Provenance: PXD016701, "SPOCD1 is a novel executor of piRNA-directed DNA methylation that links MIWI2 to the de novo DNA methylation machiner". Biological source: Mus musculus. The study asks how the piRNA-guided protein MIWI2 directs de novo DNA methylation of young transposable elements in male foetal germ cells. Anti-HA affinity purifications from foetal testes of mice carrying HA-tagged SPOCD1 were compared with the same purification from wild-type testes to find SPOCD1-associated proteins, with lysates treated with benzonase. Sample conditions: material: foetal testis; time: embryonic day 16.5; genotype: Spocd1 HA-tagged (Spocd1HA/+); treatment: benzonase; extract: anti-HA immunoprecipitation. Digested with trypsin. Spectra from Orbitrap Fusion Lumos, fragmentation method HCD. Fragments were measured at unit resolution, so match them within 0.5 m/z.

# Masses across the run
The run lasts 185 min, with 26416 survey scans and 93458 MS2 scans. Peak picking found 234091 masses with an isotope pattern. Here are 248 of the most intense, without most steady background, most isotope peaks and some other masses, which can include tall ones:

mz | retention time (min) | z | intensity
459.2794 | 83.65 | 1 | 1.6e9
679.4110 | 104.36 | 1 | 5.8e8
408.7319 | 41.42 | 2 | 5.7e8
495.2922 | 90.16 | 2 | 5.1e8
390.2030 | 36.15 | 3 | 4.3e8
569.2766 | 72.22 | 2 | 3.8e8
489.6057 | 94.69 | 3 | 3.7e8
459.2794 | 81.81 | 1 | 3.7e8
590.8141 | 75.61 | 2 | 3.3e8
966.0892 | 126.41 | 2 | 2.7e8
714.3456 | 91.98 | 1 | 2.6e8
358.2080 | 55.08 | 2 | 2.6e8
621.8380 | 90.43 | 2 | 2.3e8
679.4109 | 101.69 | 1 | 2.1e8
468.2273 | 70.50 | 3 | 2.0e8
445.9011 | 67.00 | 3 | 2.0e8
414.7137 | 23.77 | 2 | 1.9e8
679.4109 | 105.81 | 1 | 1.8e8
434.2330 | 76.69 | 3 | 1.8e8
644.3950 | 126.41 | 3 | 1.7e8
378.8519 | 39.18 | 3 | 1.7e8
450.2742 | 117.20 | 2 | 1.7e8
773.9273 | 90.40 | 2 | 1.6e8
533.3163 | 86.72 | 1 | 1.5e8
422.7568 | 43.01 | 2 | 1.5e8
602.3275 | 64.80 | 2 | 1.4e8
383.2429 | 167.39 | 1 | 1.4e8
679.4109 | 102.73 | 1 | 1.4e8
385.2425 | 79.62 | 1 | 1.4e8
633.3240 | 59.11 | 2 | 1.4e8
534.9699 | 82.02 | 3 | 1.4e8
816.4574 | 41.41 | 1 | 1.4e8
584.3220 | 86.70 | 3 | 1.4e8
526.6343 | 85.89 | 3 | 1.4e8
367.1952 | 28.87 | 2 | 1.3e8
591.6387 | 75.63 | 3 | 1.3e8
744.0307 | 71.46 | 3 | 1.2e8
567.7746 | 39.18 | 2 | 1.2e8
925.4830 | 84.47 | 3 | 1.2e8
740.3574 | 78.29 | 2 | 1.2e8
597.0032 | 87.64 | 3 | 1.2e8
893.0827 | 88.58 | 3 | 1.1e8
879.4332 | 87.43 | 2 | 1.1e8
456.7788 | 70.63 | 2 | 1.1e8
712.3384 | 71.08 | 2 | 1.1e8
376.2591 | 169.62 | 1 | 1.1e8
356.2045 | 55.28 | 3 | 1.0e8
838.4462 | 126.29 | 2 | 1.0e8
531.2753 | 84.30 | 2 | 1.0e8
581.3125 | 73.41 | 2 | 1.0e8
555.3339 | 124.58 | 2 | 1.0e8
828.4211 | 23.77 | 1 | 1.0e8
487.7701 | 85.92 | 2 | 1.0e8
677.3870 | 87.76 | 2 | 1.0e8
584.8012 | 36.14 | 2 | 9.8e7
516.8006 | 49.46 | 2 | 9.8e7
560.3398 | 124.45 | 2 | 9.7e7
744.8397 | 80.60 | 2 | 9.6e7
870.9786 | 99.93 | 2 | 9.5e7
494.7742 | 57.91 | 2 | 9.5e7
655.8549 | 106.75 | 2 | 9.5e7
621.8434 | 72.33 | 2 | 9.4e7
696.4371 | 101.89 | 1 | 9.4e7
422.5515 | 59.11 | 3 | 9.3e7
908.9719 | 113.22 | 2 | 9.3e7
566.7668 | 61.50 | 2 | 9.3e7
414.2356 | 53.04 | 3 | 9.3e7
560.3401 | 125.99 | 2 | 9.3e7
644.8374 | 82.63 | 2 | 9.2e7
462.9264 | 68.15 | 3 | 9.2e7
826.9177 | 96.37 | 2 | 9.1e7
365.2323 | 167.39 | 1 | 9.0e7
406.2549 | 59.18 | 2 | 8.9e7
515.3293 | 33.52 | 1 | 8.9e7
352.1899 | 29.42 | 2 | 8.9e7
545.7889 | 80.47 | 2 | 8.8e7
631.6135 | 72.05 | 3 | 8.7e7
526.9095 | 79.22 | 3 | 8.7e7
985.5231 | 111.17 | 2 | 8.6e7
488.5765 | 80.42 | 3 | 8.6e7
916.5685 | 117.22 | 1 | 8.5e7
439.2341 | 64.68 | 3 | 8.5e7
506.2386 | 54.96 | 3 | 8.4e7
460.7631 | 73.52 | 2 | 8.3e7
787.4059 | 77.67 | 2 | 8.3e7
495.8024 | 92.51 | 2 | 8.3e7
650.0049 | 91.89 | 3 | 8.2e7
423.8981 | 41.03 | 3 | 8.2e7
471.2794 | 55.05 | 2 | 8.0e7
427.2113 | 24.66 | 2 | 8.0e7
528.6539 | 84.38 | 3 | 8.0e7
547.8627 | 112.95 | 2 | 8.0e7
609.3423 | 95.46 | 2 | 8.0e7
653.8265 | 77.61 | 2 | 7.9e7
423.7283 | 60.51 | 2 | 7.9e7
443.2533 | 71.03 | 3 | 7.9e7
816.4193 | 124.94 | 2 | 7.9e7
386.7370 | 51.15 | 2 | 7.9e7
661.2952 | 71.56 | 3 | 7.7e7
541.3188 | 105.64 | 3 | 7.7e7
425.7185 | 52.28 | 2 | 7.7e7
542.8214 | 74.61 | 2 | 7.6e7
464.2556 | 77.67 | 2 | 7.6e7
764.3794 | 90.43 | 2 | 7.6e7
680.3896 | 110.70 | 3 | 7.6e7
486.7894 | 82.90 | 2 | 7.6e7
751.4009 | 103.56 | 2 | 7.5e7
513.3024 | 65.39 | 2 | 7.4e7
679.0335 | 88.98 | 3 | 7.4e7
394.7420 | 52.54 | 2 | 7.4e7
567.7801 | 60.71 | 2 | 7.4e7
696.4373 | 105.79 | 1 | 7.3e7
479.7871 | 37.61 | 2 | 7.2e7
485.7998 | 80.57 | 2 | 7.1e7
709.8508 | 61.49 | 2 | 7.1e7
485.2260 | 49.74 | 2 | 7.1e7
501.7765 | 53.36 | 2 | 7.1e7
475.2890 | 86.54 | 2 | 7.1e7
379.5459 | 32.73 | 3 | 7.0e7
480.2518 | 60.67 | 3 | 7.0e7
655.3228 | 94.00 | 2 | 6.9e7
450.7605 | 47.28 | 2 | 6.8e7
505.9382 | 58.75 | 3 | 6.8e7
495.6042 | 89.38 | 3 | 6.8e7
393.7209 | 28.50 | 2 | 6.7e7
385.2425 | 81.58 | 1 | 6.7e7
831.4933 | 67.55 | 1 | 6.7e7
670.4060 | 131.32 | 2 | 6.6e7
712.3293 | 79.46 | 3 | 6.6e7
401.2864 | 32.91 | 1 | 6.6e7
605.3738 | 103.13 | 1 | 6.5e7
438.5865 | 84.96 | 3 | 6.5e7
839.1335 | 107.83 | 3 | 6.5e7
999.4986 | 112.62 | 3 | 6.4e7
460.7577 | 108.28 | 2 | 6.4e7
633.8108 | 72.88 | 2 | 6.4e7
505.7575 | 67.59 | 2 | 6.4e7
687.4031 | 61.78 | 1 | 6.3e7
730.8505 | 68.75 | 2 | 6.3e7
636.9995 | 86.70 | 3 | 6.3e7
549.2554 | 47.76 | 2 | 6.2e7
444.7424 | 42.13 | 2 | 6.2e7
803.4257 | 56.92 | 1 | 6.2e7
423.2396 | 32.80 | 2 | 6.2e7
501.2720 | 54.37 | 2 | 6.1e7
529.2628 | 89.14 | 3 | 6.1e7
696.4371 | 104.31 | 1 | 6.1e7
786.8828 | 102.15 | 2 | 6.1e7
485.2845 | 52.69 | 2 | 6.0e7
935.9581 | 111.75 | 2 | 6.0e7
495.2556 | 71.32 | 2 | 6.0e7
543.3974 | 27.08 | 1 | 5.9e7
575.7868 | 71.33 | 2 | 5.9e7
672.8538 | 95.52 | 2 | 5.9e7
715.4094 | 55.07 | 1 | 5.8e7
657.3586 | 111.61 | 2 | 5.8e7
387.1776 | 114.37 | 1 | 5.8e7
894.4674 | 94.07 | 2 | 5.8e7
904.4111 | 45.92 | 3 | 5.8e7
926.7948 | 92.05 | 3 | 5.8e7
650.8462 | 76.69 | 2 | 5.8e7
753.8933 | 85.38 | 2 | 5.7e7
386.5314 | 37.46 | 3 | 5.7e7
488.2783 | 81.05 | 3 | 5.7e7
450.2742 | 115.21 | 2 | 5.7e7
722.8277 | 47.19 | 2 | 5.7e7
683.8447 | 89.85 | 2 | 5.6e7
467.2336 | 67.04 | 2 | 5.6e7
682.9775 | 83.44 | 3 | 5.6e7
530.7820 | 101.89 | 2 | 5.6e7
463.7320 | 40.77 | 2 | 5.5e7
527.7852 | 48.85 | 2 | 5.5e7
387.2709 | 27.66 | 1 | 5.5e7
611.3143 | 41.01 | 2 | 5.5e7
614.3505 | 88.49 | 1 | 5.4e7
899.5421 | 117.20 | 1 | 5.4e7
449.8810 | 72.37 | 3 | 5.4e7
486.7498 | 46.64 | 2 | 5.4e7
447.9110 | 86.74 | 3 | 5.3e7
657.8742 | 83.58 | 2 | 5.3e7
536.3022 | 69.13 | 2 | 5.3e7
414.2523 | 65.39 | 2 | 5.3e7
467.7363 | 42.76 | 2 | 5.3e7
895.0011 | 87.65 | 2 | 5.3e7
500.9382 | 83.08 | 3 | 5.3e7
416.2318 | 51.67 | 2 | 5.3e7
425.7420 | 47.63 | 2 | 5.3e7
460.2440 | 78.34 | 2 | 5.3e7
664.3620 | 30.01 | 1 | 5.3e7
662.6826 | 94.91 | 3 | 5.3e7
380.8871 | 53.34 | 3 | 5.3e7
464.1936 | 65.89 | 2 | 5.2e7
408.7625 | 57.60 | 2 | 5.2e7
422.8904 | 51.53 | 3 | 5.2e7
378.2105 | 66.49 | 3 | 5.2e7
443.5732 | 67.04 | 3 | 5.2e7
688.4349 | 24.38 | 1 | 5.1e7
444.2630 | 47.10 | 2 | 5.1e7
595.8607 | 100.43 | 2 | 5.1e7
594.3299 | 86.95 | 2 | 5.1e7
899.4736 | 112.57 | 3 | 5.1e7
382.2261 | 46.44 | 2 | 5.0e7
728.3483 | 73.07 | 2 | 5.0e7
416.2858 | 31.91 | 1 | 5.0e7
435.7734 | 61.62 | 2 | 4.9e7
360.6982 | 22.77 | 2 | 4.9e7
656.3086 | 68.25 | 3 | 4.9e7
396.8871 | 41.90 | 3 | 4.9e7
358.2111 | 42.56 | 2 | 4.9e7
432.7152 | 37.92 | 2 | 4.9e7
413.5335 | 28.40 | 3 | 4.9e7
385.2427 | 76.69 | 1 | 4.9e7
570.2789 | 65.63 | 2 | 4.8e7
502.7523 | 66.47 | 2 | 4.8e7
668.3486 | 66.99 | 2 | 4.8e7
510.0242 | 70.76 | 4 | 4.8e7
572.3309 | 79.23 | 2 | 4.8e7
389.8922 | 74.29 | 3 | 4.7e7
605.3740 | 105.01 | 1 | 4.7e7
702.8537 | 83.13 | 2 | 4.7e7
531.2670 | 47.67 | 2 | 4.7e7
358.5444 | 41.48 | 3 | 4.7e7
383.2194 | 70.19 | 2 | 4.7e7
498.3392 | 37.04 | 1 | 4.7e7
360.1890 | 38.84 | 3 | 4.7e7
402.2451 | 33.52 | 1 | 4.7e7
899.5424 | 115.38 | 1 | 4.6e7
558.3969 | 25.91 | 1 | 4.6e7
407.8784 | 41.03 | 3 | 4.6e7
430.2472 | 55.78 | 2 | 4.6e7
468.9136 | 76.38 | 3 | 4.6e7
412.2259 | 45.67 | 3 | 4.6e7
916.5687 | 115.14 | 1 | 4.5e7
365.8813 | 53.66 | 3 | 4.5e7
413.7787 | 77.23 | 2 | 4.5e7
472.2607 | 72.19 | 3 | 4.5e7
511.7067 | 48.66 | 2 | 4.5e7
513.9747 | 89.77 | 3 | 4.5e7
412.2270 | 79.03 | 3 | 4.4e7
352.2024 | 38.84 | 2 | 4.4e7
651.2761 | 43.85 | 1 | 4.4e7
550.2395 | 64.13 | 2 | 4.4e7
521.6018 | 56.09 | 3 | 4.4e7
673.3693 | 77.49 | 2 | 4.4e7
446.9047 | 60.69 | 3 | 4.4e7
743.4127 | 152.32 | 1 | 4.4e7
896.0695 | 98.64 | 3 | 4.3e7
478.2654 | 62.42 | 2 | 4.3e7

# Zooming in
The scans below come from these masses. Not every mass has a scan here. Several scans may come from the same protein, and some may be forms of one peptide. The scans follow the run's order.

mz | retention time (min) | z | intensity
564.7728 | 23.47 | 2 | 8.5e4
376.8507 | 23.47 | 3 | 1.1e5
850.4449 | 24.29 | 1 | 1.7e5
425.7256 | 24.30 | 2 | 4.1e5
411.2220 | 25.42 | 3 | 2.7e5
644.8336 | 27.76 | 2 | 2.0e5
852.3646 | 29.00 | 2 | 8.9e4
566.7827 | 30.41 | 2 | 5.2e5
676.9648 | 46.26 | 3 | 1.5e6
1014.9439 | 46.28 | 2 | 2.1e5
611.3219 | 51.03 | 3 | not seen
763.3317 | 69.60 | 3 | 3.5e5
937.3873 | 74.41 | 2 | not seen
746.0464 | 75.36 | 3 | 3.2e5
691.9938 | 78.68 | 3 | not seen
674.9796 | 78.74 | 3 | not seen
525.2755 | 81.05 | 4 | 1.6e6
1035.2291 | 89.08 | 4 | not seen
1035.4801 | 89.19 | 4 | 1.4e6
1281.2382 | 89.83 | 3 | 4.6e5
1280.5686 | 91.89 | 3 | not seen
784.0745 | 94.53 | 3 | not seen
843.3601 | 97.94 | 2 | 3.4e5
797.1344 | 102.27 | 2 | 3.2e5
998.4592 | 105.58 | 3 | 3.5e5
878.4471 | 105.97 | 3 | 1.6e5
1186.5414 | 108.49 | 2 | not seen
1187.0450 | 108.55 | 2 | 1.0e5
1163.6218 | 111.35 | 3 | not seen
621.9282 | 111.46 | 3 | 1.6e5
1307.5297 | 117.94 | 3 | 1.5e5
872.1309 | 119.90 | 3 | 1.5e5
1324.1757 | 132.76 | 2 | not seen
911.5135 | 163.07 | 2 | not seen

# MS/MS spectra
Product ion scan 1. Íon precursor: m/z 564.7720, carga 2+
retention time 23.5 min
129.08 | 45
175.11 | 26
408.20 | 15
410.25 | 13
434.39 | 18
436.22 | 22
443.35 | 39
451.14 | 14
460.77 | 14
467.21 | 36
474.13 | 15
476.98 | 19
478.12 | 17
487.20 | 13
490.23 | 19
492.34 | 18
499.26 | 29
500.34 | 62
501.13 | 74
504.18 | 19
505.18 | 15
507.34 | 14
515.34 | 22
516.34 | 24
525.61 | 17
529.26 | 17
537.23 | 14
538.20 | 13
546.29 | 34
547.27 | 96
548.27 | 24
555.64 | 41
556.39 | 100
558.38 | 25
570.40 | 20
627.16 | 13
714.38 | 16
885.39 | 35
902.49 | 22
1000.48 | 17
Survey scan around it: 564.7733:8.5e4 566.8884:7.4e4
Suggested sequence: KDGNSHSVER
Reliability: very strong, 99%
Could also be: -
Peaks accounted for:
175.11: y1
443.35: y8^2
490.23: y4
501.13: y9^2
555.64: parent-H2O^2
627.16: y5
714.38: y6
885.39: y8
1000.48: y9

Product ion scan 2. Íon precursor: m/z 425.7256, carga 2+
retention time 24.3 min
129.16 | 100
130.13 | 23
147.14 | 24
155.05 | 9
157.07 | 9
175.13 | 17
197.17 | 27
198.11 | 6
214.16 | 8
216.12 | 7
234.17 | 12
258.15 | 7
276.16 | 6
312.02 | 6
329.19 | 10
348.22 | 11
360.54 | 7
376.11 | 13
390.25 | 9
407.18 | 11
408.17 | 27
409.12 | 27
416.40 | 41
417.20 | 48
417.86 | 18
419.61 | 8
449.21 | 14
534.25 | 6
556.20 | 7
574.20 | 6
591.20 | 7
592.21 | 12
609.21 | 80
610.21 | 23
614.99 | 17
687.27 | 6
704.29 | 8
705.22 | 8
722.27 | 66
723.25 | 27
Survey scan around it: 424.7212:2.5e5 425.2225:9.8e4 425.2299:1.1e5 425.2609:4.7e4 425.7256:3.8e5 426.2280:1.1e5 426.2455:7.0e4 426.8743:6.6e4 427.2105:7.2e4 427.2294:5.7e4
Suggested sequence: KIC(cam)TNSK
Reliability: very strong, 99%
Could also be: -
Peaks accounted for:
129.16: y1-H2O
147.14: y1
214.16: a2
234.17: y2
348.22: y3
417.20: parent-H2O^2
449.21: y4
591.20: y5-H2O
592.21: y5-NH3
609.21: y5
610.21: y5 13C
687.27: b6-NH3
722.27: y6
723.25: y6 13C

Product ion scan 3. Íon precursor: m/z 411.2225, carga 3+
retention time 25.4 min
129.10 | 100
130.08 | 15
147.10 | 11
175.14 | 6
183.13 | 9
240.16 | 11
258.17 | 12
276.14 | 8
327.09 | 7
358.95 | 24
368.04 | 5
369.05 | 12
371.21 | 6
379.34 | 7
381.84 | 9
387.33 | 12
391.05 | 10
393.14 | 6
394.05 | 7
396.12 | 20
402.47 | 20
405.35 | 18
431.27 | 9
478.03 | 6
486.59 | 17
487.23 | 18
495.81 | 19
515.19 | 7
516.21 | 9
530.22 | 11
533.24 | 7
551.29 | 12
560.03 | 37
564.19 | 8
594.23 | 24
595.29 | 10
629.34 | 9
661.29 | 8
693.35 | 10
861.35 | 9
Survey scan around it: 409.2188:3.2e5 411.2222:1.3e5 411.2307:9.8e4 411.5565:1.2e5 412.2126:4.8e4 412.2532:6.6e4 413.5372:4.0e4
Suggested sequence: ISVSESLQPSGK
Reliability: strong, 90%
Could also be: LKEAEKQEEK (very weak, 5%)
The evidence is split between these peptides.
Fragments explained for the leading candidate:
129.10: y1-H2O
147.10: y1
183.13: b2-H2O
358.95: y7^2 or b7^2
369.05: b4-H2O
371.21: y4-NH3
387.33: b4
405.35: parent-H2O^3
516.21: y5 or b5
560.03: y11^2
629.34: y6

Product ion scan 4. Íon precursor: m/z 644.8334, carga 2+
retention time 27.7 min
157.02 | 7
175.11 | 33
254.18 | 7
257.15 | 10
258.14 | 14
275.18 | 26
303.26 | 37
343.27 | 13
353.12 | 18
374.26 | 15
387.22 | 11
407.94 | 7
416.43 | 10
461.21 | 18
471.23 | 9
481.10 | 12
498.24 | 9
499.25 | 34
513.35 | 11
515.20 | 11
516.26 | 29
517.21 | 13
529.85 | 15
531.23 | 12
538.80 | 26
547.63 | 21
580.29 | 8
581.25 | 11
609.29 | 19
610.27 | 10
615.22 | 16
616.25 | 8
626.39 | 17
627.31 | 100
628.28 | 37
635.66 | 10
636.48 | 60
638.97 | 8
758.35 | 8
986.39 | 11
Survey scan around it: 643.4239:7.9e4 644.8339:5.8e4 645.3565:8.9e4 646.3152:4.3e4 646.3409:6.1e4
Suggested sequence: REGAQSEVEKR
Reliability: very strong, 99%
Could also be: -
Peaks accounted for:
157.02: y1-H2O
175.11: y1
258.14: a2
303.26: y2
343.27: b3
374.26: y6^2
513.35: y4-H2O
531.23: y4
635.66: parent-H2O^2
758.35: b7
986.39: b9

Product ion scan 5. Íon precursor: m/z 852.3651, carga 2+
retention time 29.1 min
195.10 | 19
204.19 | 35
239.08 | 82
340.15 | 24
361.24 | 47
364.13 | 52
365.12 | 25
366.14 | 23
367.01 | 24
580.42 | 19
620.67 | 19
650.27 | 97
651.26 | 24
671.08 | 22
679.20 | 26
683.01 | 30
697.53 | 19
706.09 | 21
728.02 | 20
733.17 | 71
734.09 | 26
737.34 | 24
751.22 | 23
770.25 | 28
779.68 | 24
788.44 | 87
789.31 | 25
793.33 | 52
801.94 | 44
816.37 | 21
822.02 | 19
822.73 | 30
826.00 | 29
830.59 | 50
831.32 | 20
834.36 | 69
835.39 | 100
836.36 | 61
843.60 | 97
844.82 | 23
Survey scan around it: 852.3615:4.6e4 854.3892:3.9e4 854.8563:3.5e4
Suggested sequence: THTGERPNAC(cam)TDC(cam)GK
Reliability: very strong, 99%
Could also be: -
Peaks accounted for:
204.19: y2
239.08: b2
340.15: b3
364.13: y3
580.42: y5
683.01: y12^2
733.17: y13^2
801.94: y14^2
843.60: parent-H2O^2

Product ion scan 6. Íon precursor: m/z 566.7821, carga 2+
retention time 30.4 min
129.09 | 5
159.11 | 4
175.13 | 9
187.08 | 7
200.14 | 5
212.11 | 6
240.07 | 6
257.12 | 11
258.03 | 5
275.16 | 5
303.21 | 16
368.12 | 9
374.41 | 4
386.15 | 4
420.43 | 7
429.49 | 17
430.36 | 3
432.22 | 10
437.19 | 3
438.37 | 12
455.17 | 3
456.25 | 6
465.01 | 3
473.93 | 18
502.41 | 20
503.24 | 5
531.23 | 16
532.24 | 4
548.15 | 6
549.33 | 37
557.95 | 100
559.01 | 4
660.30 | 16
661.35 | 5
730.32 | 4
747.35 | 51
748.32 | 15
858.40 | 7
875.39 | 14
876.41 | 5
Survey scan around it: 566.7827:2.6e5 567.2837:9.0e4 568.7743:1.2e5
Relative to scan 4, this peptide measures about 156.10 Da lighter. Shared peaks include that scan's y1, y2, y4 and y6^2. Shifted by that mass: scan 4's b3 to 187.08 (b2 here).
Suggested sequence: EGAQSEVEKR
Reliability: very strong, 99%
Could also be: -
Peaks accounted for:
159.11: a2
175.13: y1
187.08: b2
240.07: b3-H2O
258.03: b3
303.21: y2
368.12: b4-H2O
374.41: y6^2
386.15: b4
432.22: y3
438.37: y7^2
455.17: b5-H2O
456.25: b5-NH3
473.93: y8^2
502.41: y9^2
531.23: y4
532.24: y4 13C
557.95: parent-H2O^2
660.30: y5
661.35: y5 13C
730.32: y6-NH3
747.35: y6
748.32: y6 13C
858.40: y7-NH3
875.39: y7
876.41: y7 13C

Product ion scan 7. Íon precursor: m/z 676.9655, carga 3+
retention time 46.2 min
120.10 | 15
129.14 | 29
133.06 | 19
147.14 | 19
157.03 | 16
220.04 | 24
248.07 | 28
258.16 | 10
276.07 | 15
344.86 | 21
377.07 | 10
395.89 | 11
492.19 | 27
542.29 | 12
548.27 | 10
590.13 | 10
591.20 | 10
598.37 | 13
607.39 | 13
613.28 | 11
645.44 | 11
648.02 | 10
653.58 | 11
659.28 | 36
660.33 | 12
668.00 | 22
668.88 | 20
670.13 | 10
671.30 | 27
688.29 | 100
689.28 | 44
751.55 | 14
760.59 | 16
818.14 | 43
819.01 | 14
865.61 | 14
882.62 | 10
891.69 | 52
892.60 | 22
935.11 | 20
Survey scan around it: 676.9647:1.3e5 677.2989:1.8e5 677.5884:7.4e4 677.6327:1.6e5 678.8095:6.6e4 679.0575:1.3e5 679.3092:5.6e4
Suggested sequence: C(cam)SFDSSKEGNTQPVSEEK
Reliability: very strong, 99%
Could also be: -
Peaks accounted for:
120.10: F immonium
129.14: y1-H2O
133.06: a1
147.14: y1
220.04: a2
248.07: b2
258.16: y2-H2O
276.07: y2
344.86: y6^2
377.07: b3-H2O
492.19: y4
591.20: y5
598.37: b11-H2O^2
607.39: b11^2
688.29: y6
689.28: y6 13C
760.59: y14^2 or b14-H2O^2
818.14: y15^2
891.69: y16^2
935.11: y17^2

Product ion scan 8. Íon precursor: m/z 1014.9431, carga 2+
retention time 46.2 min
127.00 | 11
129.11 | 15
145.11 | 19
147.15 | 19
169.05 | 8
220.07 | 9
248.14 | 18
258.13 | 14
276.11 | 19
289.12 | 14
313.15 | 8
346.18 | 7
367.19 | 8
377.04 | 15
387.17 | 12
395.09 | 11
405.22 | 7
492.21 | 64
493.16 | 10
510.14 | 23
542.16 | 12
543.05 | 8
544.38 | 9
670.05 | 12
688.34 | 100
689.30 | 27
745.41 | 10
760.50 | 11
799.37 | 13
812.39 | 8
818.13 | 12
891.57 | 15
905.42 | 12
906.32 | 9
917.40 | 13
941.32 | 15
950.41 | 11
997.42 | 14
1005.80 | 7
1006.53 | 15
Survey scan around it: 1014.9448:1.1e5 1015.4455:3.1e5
The same neutral mass as scan 7, in a different charge state and at about the same time. The peaks in common include that scan's b2, y1, y2, y4, y6, y15^2 and y16^2.
Suggested sequence: C(cam)SFDSSKEGNTQPVSEEK
Reliability: very strong, 99%
Could also be: -
Peaks accounted for:
129.11: y1-H2O
147.15: y1
220.07: a2
248.14: b2
258.13: y2-H2O
276.11: y2
367.19: a3
377.04: b3-H2O
387.17: y3-H2O
395.09: b3
405.22: y3
492.21: y4
493.16: y4 13C
510.14: b4
688.34: y6
689.30: y6 13C
760.50: y14^2 or b14-H2O^2
799.37: y7-NH3
812.39: b7
818.13: y15^2
891.57: y16^2
917.40: y8
941.32: b8
1005.80: parent-H2O^2

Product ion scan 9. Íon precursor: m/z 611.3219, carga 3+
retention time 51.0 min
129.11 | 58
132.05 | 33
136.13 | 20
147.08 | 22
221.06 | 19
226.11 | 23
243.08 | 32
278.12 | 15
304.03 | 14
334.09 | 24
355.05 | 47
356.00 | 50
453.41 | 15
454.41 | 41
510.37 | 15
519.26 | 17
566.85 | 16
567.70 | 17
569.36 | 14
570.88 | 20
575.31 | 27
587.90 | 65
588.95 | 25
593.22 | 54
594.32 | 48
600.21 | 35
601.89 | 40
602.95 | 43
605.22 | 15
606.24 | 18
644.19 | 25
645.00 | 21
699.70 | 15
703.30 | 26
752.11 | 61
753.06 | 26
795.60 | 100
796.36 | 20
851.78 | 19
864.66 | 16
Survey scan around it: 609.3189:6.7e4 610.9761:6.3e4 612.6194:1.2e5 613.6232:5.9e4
Suggested sequence: NQSSQISTEKVNQLQK
Reliability: strong, 90%
Could also be: -
Peaks accounted for:
129.11: y1-H2O
147.08: y1
226.11: b2-NH3
243.08: b2
587.90: y10^2
601.89: b11^2
644.19: y11^2
752.11: y13^2
795.60: y14^2

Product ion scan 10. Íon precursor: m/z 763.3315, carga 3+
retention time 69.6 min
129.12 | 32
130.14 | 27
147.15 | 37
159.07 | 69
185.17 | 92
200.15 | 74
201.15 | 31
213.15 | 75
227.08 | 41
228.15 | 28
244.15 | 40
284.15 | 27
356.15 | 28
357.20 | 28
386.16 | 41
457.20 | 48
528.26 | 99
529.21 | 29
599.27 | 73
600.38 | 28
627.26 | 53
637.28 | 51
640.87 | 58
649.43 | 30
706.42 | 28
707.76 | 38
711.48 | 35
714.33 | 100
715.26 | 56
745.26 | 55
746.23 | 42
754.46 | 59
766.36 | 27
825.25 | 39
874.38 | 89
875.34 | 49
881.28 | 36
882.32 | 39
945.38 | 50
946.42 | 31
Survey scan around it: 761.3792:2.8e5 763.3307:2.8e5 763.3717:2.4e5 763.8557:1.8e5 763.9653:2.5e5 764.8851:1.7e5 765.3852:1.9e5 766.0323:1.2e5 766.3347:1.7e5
Suggested sequence: SRPEEPEGC(cam)WDAC(cam)SVAAGGPR
Reliability: very strong, 99%
Could also be: -
Peaks accounted for:
159.07: W immonium
244.15: b2
386.16: y4
457.20: y5
528.26: y6
529.21: y6 13C
599.27: b5
600.38: b5 13C
627.26: y7
707.76: b12^2
714.33: y8
715.26: y8 13C
825.25: b7
874.38: y9
875.34: y9 13C
881.28: b15^2
882.32: b8
945.38: y10
946.42: y10 13C

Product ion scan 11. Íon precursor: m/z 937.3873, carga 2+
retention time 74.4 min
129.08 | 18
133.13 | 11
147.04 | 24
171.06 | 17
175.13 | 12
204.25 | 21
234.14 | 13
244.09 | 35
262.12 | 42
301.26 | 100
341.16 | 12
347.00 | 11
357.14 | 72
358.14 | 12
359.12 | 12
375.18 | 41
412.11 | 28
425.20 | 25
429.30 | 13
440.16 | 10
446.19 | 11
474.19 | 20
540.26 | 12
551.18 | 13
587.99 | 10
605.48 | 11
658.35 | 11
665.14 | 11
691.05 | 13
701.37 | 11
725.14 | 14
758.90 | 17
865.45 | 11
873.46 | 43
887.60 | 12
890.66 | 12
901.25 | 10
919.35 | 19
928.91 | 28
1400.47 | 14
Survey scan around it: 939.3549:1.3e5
Suggested sequence: C(cam)TLVNC(cam)TC(cam)EC(cam)FQPGK
Reliability: very strong, 99%
Could also be: -
Peaks accounted for:
129.08: y1-H2O
133.13: a1
147.04: y1
204.25: y2
234.14: a2
244.09: b2-H2O
262.12: b2
301.26: y3
347.00: a3
357.14: b3-H2O
358.14: b3-H2O 13C
375.18: b3
412.11: y4-NH3
429.30: y4
446.19: a4
474.19: b4
865.45: y7
1400.47: y11

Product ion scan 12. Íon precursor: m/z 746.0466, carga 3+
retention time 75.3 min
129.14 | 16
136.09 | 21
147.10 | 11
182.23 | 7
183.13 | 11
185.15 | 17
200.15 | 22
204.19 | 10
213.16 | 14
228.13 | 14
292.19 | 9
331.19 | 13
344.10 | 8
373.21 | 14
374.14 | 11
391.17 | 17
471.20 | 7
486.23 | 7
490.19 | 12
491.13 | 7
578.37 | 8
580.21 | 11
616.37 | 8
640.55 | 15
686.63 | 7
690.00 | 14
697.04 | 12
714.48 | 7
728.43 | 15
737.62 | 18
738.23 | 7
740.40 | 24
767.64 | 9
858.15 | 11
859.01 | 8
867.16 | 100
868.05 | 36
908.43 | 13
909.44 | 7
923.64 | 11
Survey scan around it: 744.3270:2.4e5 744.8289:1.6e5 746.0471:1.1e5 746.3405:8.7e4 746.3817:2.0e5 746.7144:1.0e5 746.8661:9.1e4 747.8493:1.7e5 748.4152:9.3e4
Suggested sequence: QVYIPTYKPNPNQISSSN(deam)GK
Reliability: moderate, 80%
Could also be: -
Peaks accounted for:
129.14: y1-H2O
136.09: Y immonium
147.10: y1
200.15: a2
204.19: y2
228.13: b2
373.21: b3-H2O
391.17: b3
486.23: b4-H2O
578.37: y16^3
580.21: y6
686.63: y13^2
740.40: parent-H2O^3
858.15: y16-H2O^2
867.16: y16^2
923.64: y17^2

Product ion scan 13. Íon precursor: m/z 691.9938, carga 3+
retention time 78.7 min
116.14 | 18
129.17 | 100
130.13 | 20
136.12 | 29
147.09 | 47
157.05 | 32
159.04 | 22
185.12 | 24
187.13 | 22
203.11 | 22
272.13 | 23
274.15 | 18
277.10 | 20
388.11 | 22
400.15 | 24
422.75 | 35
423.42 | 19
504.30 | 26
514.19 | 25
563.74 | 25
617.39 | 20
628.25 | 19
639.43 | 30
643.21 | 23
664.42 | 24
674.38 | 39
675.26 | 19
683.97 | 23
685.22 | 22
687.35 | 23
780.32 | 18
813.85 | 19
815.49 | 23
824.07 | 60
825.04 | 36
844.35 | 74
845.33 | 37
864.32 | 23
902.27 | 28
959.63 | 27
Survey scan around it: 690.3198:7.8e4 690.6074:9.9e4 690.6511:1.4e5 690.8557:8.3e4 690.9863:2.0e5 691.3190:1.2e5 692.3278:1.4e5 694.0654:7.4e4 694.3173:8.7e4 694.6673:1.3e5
Suggested sequence: GVDGVC(cam)LNWGGDPQDGKATK
Reliability: strong, 90%
Could also be: -
Peaks accounted for:
129.17: a2 or y1-H2O
147.09: y1
157.05: b2
159.04: W immonium
272.13: b3
422.75: y8^2
504.30: y5
664.42: b13^2
687.35: y13^2
824.07: y15^2
844.35: y8
845.33: y8 13C
902.27: y17^2
959.63: y18^2

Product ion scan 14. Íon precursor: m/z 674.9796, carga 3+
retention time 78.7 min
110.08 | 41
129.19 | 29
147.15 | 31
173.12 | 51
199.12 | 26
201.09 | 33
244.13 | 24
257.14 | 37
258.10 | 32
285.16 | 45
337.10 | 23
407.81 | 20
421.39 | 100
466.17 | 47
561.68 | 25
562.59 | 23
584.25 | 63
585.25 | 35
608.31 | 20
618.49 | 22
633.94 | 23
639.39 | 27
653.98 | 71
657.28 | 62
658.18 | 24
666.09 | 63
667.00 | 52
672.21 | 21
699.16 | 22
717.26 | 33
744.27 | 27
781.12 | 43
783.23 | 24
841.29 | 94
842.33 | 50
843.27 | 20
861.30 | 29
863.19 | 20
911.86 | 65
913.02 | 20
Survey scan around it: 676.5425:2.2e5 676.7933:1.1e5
Suggested sequence: AAN(deam)GMASLPPAAEPC(cam)PDQPK
Reliability: moderate, 65%
Could also be: -
Peaks accounted for:
147.15: y1
244.13: y2
407.81: b9^2
421.39: y7^2
584.25: y5
653.98: y12^2
717.26: b8
744.27: y6
841.29: y7
842.33: y7 13C

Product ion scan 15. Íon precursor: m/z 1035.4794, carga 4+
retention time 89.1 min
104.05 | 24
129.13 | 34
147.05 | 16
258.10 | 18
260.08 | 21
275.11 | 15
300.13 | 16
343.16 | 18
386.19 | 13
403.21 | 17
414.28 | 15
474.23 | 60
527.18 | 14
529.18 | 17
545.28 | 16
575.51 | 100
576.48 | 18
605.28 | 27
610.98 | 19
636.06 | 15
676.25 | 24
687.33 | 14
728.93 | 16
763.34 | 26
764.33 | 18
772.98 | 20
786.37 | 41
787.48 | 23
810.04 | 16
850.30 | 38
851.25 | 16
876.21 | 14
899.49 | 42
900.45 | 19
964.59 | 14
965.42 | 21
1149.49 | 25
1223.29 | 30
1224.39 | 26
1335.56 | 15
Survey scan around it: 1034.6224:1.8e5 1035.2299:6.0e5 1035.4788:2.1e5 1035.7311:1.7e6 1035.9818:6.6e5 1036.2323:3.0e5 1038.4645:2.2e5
Suggested sequence: VSKVDTGVILEEGELKDDGEDSEMQVDAPSDSSAMAQQK as its M+1 isotope
Reliability: strong, 90%
Could also be: -
Peaks accounted for:
104.05: M immonium
129.13: y1-H2O
147.05: y1
258.10: y2-NH3
275.11: y2
386.19: y3-NH3
403.21: y3
414.28: b4
474.23: y4
527.18: y10^2
529.18: b5
575.51: y11^2
605.28: y5
610.98: y12^2
636.06: b12^2
676.25: y6
687.33: b7
728.93: b14^2
763.34: y7
772.98: b22^3 or y15-H2O^2
786.37: b8
787.48: b8 13C
850.30: y8
851.25: y8 13C
899.49: b9
900.45: b9 13C
964.59: b18^2
965.42: y9
1149.49: y11
1223.29: b23^2
1335.56: y13

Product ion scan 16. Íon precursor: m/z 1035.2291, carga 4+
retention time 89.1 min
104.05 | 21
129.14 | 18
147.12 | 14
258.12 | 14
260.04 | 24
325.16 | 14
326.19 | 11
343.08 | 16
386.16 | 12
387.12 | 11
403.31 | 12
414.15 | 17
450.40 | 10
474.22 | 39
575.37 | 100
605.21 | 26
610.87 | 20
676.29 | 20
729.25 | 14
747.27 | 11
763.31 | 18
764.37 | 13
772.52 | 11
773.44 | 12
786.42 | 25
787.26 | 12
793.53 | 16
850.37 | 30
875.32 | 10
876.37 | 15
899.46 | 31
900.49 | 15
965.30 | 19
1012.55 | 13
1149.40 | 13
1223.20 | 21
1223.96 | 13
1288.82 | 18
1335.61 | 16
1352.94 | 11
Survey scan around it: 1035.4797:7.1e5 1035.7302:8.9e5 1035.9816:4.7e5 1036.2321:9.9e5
Suggested sequence: VSKVDTGVILEEGELKDDGEDSEMQVDAPSDSSAMAQQK
Reliability: very strong, 99%
Could also be: -
Peaks accounted for:
104.05: M immonium
129.14: y1-H2O or y2-H2O^2
147.12: y1
258.12: y2-NH3
386.16: y3-NH3 or a4
403.31: y3
414.15: b4
450.40: b9^2
474.22: y4
575.37: y11^2
605.21: y5
610.87: y12^2
676.29: y6
763.31: y7
786.42: b8
787.26: b8 13C
850.37: y8
899.46: b9
900.49: b9 13C
965.30: y9
1012.55: b10
1149.40: y11
1223.20: b23^2
1288.82: b24^2 or b37^3
1335.61: y13
1352.94: b25^2

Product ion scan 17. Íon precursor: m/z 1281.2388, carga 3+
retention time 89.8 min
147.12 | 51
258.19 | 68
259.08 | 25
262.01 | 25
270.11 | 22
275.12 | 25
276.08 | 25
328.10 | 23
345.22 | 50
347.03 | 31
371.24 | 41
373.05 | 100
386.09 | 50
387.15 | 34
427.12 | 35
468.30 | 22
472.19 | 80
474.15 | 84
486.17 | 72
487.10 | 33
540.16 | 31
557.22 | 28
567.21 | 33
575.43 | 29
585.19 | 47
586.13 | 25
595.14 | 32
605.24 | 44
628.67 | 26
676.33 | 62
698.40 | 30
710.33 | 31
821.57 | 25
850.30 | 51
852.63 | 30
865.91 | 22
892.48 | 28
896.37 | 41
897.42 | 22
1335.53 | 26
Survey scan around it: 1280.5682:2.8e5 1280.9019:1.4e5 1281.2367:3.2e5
Suggested sequence: VDTGVILEEGELKDDGEDSEM(ox)QVDAPSDSSAMAQQK as its M+2 isotope
Reliability: strong, 90%
Could also be: -
Peaks accounted for:
147.12: y1
275.12: y2
373.05: b4
472.19: b5
474.15: y4
557.22: a6
567.21: b6-H2O
575.43: y11^2
585.19: b6
605.24: y5
676.33: y6
698.40: b7
850.30: y8
1335.53: y13

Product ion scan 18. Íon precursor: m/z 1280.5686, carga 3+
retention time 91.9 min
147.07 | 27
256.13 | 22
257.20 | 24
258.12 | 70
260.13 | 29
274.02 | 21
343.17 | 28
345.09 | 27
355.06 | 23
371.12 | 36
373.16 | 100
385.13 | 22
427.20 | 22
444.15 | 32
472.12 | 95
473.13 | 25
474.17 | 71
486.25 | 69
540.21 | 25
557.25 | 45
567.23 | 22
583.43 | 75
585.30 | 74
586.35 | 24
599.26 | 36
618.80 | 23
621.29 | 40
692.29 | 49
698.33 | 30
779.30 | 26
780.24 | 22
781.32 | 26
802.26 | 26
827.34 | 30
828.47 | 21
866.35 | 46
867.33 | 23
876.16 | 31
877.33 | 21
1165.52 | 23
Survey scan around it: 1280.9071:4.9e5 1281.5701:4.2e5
Suggested sequence: VDTGVILEEGELKDDGEDSEMQVDAPSDSSAM(ox)AQQK
Reliability: strong, 90%
Could also be: -
Peaks accounted for:
147.07: y1
257.20: y2-H2O
258.12: y2-NH3
345.09: a4
355.06: b4-H2O
373.16: b4
385.13: y3-H2O
444.15: a5
472.12: b5
473.13: b5 13C
474.17: y4
557.25: a6
567.23: b6-H2O
583.43: y11^2
585.30: b6
586.35: b6 13C
618.80: y12^2
621.29: y5
692.29: y6
698.33: b7
779.30: y7
827.34: b8
866.35: y8
867.33: y8 13C
1165.52: y11

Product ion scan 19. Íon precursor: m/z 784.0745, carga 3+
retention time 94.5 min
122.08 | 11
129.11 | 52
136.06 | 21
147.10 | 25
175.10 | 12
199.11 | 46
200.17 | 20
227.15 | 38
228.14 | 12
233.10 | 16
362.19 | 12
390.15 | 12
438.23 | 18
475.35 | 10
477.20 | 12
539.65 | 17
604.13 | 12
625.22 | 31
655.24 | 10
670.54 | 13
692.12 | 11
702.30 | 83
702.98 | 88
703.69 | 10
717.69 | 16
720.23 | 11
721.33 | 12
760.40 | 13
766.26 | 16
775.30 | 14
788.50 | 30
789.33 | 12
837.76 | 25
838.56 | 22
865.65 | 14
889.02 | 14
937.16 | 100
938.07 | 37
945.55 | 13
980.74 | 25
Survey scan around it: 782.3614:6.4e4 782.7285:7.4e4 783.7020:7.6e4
Suggested sequence: unidentified

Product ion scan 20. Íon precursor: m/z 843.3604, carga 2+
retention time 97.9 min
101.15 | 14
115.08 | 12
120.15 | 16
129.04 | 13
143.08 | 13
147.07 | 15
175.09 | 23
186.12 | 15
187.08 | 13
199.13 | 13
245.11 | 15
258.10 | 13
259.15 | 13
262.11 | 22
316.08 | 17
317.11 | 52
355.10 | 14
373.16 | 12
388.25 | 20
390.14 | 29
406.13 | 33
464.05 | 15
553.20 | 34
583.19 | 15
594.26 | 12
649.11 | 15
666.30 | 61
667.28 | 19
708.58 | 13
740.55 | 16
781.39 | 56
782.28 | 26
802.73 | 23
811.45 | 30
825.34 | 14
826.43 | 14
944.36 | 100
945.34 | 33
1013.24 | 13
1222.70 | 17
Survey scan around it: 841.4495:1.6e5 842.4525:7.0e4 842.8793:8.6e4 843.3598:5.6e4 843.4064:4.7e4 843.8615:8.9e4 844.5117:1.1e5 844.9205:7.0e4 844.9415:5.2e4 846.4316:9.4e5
Suggested sequence: MGQM(ox)FMYDLYQSR
Reliability: strong, 90%
Could also be: M(ox)GQMFMYDLYQSR (very weak, 5%)
The peaks do not settle the modification site.
Fragments explained for the leading candidate:
120.15: F immonium
175.09: y1
245.11: y2-NH3
262.11: y2
317.11: b3
373.16: y3-NH3
390.14: y3
464.05: b4
553.20: y4
583.19: a5
594.26: b5-NH3
666.30: y5
667.28: y5 13C
781.39: y6
782.28: y6 13C
944.36: y7
945.34: y7 13C
1222.70: y9

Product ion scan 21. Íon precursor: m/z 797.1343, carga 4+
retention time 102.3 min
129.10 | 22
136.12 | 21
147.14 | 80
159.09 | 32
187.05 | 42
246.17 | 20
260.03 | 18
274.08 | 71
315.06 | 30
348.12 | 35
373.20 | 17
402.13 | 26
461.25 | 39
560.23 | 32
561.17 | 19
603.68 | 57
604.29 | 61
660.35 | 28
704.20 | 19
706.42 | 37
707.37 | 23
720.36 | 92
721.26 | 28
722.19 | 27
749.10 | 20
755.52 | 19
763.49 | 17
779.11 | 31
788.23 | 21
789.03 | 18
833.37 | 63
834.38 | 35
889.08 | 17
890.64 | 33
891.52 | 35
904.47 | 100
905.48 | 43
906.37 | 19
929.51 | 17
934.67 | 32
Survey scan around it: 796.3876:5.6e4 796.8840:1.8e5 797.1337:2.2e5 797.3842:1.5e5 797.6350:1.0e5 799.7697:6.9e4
Suggested sequence: DAQSPDESKTNEKLYTVC(cam)DVALC(cam)VINSK as its M+1 isotope
Reliability: strong, 90%
Could also be: -
Peaks accounted for:
129.10: y1-H2O
136.12: Y immonium
147.14: y1
159.09: a2
187.05: b2
315.06: b3
348.12: y3
402.13: b4
461.25: y4
560.23: y5
720.36: y6
721.26: y6 13C
763.49: b14-H2O^2
833.37: y7
834.38: y7 13C
904.47: y8
905.48: y8 13C

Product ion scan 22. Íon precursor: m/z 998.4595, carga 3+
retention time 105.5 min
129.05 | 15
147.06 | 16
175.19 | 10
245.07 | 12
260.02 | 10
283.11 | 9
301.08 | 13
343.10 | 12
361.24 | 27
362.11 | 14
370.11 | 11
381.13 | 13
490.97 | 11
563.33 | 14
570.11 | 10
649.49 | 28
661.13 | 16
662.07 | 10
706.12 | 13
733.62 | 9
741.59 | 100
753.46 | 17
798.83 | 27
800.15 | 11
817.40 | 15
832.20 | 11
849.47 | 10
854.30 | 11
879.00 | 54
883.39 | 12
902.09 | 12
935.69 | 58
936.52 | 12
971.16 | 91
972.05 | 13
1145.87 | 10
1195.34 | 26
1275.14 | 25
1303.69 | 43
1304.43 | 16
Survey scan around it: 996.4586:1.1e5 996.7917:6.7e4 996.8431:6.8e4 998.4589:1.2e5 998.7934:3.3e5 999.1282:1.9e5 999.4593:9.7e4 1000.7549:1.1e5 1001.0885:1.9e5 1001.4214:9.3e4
Suggested sequence: GAGDSGC(cam)VDAYALC(cam)DALGRPAVGVGGGEWR
Reliability: very strong, 99%
Could also be: -
Peaks accounted for:
129.05: b2
175.19: y1
283.11: b4-H2O
301.08: b4
343.10: y2-H2O
361.24: y2
370.11: b5-H2O
381.13: y7^2
649.49: y13^2
706.12: y14^2
741.59: y15^2
798.83: y16^2
817.40: y8
879.00: y17^2
935.69: y18^2
971.16: y19^2
1145.87: y22^2
1195.34: y23^2 or b25^2
1275.14: y24^2
1303.69: y25^2

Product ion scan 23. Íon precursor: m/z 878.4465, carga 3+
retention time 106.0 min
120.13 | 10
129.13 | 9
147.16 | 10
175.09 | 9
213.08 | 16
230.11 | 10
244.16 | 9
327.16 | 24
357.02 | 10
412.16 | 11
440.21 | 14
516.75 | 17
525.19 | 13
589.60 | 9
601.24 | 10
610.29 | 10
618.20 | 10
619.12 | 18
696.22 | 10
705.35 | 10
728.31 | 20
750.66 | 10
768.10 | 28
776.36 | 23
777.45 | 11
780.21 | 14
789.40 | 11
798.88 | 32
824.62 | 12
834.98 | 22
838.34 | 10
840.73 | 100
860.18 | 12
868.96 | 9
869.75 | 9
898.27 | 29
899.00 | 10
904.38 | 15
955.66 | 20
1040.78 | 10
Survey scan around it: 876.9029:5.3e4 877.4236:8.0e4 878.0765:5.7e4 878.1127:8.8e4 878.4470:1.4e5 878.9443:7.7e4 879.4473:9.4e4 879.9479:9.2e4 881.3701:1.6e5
Suggested sequence: IPDNLGLDFISGGVSDKQASNELSR as its M+1 isotope
Reliability: very strong, 99%
Could also be: -
Peaks accounted for:
120.13: F immonium
175.09: y1
244.16: y2-H2O
412.16: a4
440.21: b4
516.75: y9^2
601.24: y5-NH3
610.29: b6
618.20: y5
696.22: y13^2
705.35: y6
768.10: y15^2
776.36: y7
777.45: y7 13C
824.62: y16^2
838.34: b8
840.73: y24^3
898.27: y17^2
904.38: y8
955.66: y18^2 or b19-H2O^2
1040.78: y20^2

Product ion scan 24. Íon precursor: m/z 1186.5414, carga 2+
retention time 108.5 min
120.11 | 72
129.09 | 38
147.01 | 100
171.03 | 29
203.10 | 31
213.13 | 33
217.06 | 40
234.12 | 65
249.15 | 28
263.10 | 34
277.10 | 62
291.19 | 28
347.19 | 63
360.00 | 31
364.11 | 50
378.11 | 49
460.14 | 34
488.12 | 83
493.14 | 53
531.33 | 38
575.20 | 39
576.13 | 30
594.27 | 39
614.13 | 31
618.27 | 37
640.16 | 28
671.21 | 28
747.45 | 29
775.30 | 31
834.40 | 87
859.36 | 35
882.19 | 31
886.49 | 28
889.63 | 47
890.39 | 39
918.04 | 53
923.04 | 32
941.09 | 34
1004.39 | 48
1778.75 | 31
Suggested sequence: TDFETPDC(cam)DSLSGLSESALISK
Reliability: very strong, 99%
Could also be: -
Peaks accounted for:
120.11: F immonium
129.09: y1-H2O
147.01: y1
217.06: b2
234.12: y2
347.19: y3
364.11: b3
460.14: y4
493.14: b4
531.33: y5
594.27: b5
618.27: y6
747.45: y7
834.40: y8
1004.39: y10
1778.75: y17

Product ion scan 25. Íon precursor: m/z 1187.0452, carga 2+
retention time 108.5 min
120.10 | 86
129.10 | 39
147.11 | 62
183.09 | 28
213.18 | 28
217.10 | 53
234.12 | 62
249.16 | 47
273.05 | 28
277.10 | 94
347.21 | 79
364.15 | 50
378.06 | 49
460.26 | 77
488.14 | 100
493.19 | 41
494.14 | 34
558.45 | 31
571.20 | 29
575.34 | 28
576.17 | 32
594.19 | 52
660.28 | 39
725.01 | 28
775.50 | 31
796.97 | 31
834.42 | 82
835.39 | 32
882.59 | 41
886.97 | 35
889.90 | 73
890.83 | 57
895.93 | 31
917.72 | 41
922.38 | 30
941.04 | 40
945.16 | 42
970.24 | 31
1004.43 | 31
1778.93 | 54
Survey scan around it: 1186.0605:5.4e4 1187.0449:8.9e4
Suggested sequence: TDFETPDC(cam)DSLSGLSESALISK as its M+1 isotope
Reliability: strong, 90%
Could also be: -
Peaks accounted for:
120.10: F immonium
129.10: y1-H2O
147.11: y1
217.10: b2
234.12: y2
347.21: y3
364.15: b3
460.26: y4
493.19: b4
576.17: b5-H2O
594.19: b5
834.42: y8
835.39: y8 13C
889.90: y17^2
1004.43: y10
1778.93: y17

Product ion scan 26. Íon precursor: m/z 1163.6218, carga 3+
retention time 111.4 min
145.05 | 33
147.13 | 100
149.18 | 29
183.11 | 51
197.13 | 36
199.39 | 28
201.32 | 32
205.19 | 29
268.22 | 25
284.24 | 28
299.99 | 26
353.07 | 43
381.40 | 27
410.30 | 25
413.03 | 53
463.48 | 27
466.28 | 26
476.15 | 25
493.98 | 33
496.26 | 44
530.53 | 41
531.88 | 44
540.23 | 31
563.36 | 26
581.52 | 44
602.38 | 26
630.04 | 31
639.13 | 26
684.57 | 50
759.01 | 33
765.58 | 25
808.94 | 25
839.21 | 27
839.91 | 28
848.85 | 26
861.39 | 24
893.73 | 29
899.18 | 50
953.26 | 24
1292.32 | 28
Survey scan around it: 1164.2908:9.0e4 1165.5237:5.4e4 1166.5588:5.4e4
Suggested sequence: LGLPLPSDISEPTVSPVISTVQPTPTSNQQKEK as its M+1 isotope
Reliability: weak, 50%
Could also be: -
Peaks accounted for:
147.13: y1
284.24: b3
466.28: a5
476.15: b5-H2O
493.98: b5
531.88: y4
861.39: y7
893.73: y16^2
899.18: y25^3

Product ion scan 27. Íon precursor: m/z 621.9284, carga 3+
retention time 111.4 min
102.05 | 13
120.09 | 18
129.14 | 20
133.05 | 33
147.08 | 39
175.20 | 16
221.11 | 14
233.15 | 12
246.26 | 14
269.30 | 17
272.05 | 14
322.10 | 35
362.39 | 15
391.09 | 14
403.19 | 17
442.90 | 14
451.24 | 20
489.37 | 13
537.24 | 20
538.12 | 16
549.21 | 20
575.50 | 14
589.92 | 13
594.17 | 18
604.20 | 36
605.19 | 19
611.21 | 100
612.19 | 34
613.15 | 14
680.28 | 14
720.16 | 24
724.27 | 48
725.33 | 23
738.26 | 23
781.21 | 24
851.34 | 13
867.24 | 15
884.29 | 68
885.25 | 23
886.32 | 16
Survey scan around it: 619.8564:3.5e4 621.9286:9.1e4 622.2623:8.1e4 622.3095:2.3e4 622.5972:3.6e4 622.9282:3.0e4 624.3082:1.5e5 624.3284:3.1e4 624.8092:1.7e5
Suggested sequence: IFDC(cam)DSLEC(cam)LC(cam)EFR
Reliability: very strong, 99%
Could also be: -
Peaks accounted for:
120.09: F immonium
175.20: y1
233.15: a2
322.10: y2
442.90: y6^2
451.24: y3
594.17: y4-NH3
611.21: y4
612.19: y4 13C
720.16: b6-H2O
724.27: y5
725.33: y5 13C
738.26: b6
851.34: b7
884.29: y6
885.25: y6 13C

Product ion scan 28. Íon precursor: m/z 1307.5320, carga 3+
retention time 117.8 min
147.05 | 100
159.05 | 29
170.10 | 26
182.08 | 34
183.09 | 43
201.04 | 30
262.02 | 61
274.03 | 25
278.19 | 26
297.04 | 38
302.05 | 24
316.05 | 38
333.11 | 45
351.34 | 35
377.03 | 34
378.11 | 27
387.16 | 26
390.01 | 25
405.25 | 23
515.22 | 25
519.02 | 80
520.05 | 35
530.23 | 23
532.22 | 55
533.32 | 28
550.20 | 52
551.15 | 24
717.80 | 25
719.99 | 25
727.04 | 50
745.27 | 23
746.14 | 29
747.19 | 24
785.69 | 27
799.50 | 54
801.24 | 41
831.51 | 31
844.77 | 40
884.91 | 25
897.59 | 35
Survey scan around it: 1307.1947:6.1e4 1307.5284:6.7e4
Suggested sequence: no reliable match

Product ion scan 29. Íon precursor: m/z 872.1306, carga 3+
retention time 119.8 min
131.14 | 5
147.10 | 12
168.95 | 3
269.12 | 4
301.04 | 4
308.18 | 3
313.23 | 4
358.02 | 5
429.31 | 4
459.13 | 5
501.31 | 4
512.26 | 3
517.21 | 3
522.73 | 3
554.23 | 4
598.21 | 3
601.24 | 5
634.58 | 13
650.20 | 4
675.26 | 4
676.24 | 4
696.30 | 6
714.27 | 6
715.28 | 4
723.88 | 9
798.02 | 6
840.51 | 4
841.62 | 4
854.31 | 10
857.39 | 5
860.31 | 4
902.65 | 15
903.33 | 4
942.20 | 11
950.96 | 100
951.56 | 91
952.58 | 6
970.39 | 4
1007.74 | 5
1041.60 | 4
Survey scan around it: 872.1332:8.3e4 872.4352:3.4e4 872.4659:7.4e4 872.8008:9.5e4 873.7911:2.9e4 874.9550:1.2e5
Suggested sequence: AAASGAGDLPPLGPATLLALC(cam)VQHSAR
Reliability: strong, 90%
Could also be: -
Peaks accounted for:
301.04: b4
358.02: b5
598.21: y5
601.24: b8
634.58: y18^3 or y11^2
696.30: b9-H2O
714.27: b9
723.88: y21-NH3^3 or y21-H2O^3
854.31: y16^2
857.39: y7
902.65: y17^2
942.20: y18-H2O^2
950.96: y18^2
970.39: y8
1007.74: y19^2
1041.60: y9

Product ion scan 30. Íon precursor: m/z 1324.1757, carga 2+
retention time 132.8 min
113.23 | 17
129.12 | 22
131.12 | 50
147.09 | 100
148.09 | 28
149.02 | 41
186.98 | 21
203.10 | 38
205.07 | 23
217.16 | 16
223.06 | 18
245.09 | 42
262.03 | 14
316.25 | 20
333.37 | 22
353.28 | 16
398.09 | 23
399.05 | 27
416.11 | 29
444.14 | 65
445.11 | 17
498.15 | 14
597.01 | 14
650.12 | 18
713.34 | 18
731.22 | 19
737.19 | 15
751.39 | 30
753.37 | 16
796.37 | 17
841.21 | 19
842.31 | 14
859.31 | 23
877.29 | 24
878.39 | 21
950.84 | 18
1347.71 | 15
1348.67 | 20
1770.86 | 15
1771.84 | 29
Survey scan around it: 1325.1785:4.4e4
Suggested sequence: SGTSTPFAQPSPAAPGMLVVTNFLEK
Reliability: weak, 60%
Could also be: -
Peaks accounted for:
129.12: y1-H2O
147.09: y1
333.37: b4
416.11: b5-H2O
650.12: y5 or a7
731.22: b8-H2O
751.39: y6
859.31: b9-H2O
877.29: b9
1347.71: y12
1770.86: y17

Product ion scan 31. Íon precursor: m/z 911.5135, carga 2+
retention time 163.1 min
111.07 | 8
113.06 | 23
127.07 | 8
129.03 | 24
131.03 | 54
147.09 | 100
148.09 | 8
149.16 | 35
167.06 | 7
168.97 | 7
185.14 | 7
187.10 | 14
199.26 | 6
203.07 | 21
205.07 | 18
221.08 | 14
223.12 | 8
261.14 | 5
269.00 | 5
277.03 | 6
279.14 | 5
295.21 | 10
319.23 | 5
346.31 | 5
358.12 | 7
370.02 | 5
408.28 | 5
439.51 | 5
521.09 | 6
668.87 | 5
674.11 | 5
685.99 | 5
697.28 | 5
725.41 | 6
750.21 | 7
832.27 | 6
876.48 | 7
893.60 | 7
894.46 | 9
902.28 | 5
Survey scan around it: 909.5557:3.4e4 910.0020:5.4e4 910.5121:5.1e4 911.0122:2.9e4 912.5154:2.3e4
Suggested sequence: no confident match

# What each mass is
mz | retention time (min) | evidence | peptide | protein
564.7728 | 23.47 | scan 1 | KDGNSHSVER | Pbxip1
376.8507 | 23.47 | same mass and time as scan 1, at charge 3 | KDGNSHSVER | Pbxip1
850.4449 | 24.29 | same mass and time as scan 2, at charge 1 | KIC(cam)TNSK | Afg2a
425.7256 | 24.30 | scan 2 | KIC(cam)TNSK | Afg2a
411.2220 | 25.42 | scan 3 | ISVSESLQPSGK | Nsd1
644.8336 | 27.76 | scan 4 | REGAQSEVEKR | Afg2a
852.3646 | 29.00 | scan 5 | THTGERPNAC(cam)TDC(cam)GK | Znf787
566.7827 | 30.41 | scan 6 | EGAQSEVEKR | Afg2a
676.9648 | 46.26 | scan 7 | C(cam)SFDSSKEGNTQPVSEEK | Afg2a
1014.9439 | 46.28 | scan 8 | C(cam)SFDSSKEGNTQPVSEEK | Afg2a
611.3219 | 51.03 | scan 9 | NQSSQISTEKVNQLQK | Rock2
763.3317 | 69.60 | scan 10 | SRPEEPEGC(cam)WDAC(cam)SVAAGGPR | Ccdc102a
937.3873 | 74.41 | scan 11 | C(cam)TLVNC(cam)TC(cam)EC(cam)FQPGK | Bnc2
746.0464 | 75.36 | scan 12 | QVYIPTYKPNPNQISSSN(deam)GK (uncertain) | Mta3, if the peptide is right
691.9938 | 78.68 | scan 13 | GVDGVC(cam)LNWGGDPQDGKATK | Pbxip1
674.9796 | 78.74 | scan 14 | AAN(deam)GMASLPPAAEPC(cam)PDQPK (uncertain) | Pak1ip1, if the peptide is right
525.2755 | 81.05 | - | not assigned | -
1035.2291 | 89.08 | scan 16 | VSKVDTGVILEEGELKDDGEDSEMQVDAPSDSSAMAQQK | Cpsf2
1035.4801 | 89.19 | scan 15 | VSKVDTGVILEEGELKDDGEDSEMQVDAPSDSSAMAQQK as its M+1 isotope | Cpsf2
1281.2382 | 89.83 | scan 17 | VDTGVILEEGELKDDGEDSEM(ox)QVDAPSDSSAMAQQK as its M+2 isotope | Cpsf2
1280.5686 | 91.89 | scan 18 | VDTGVILEEGELKDDGEDSEMQVDAPSDSSAM(ox)AQQK | Cpsf2
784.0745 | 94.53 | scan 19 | not assigned | -
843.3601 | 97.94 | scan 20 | MGQM(ox)FMYDLYQSR (site uncertain) | Cpsf2
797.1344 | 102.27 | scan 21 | DAQSPDESKTNEKLYTVC(cam)DVALC(cam)VINSK as its M+1 isotope | Pds5a
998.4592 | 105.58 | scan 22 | GAGDSGC(cam)VDAYALC(cam)DALGRPAVGVGGGEWR | Rasip1
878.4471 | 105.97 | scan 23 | IPDNLGLDFISGGVSDKQASNELSR as its M+1 isotope | Nsd1
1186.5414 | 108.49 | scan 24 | TDFETPDC(cam)DSLSGLSESALISK | Nsd1
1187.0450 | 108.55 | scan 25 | TDFETPDC(cam)DSLSGLSESALISK as its M+1 isotope | Nsd1
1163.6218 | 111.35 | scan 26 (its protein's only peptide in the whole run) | LGLPLPSDISEPTVSPVISTVQPTPTSNQQKEK as its M+1 isotope (only a guess) | Wbp4, if the peptide is right (rests on one peptide)
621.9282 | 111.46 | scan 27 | IFDC(cam)DSLEC(cam)LC(cam)EFR | Pak1ip1
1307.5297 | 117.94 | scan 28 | not assigned | -
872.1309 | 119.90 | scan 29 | AAASGAGDLPPLGPATLLALC(cam)VQHSAR | Rasip1
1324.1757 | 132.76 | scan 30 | SGTSTPFAQPSPAAPGMLVVTNFLEK (uncertain) | Afg2a, if the peptide is right
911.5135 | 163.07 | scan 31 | not assigned | -

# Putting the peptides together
- Scans 1 and 13: 2 peptides of Pre-B-cell leukemia transcription factor-interacting protein 1 (Pbxip1, Q3TVI8). These scans cover residues 348-367 and 544-553 of its 727 residues.
- Scans 2, 4, 6, 7 and 8: 4 peptides of ATPase family gene 2 protein homolog A (Afg2a, Q3UMC0). These scans cover residues 290-307, 336-342 and 462-472 of its 893 residues. Scan 30 may belong here too.
- Scans 3, 23, 24 and 25: 3 peptides of Histone-lysine N-methyltransferase, H3 lysine-36 specific (Nsd1, O88491). These scans cover residues 426-450, 477-498 and 2405-2416 of its 2588 residues.
- Scans 15, 16, 17, 18 and 20: 3 peptides of Cleavage and polyadenylation specificity factor subunit 2 (Cpsf2, O35218). These scans cover residues 93-105 and 639-677 of its 782 residues.
- Scans 22 and 29: 2 peptides of Ras-interacting protein 1 (Rasip1, Q3U0S6). These scans cover residues 187-216 and 556-582 of its 961 residues.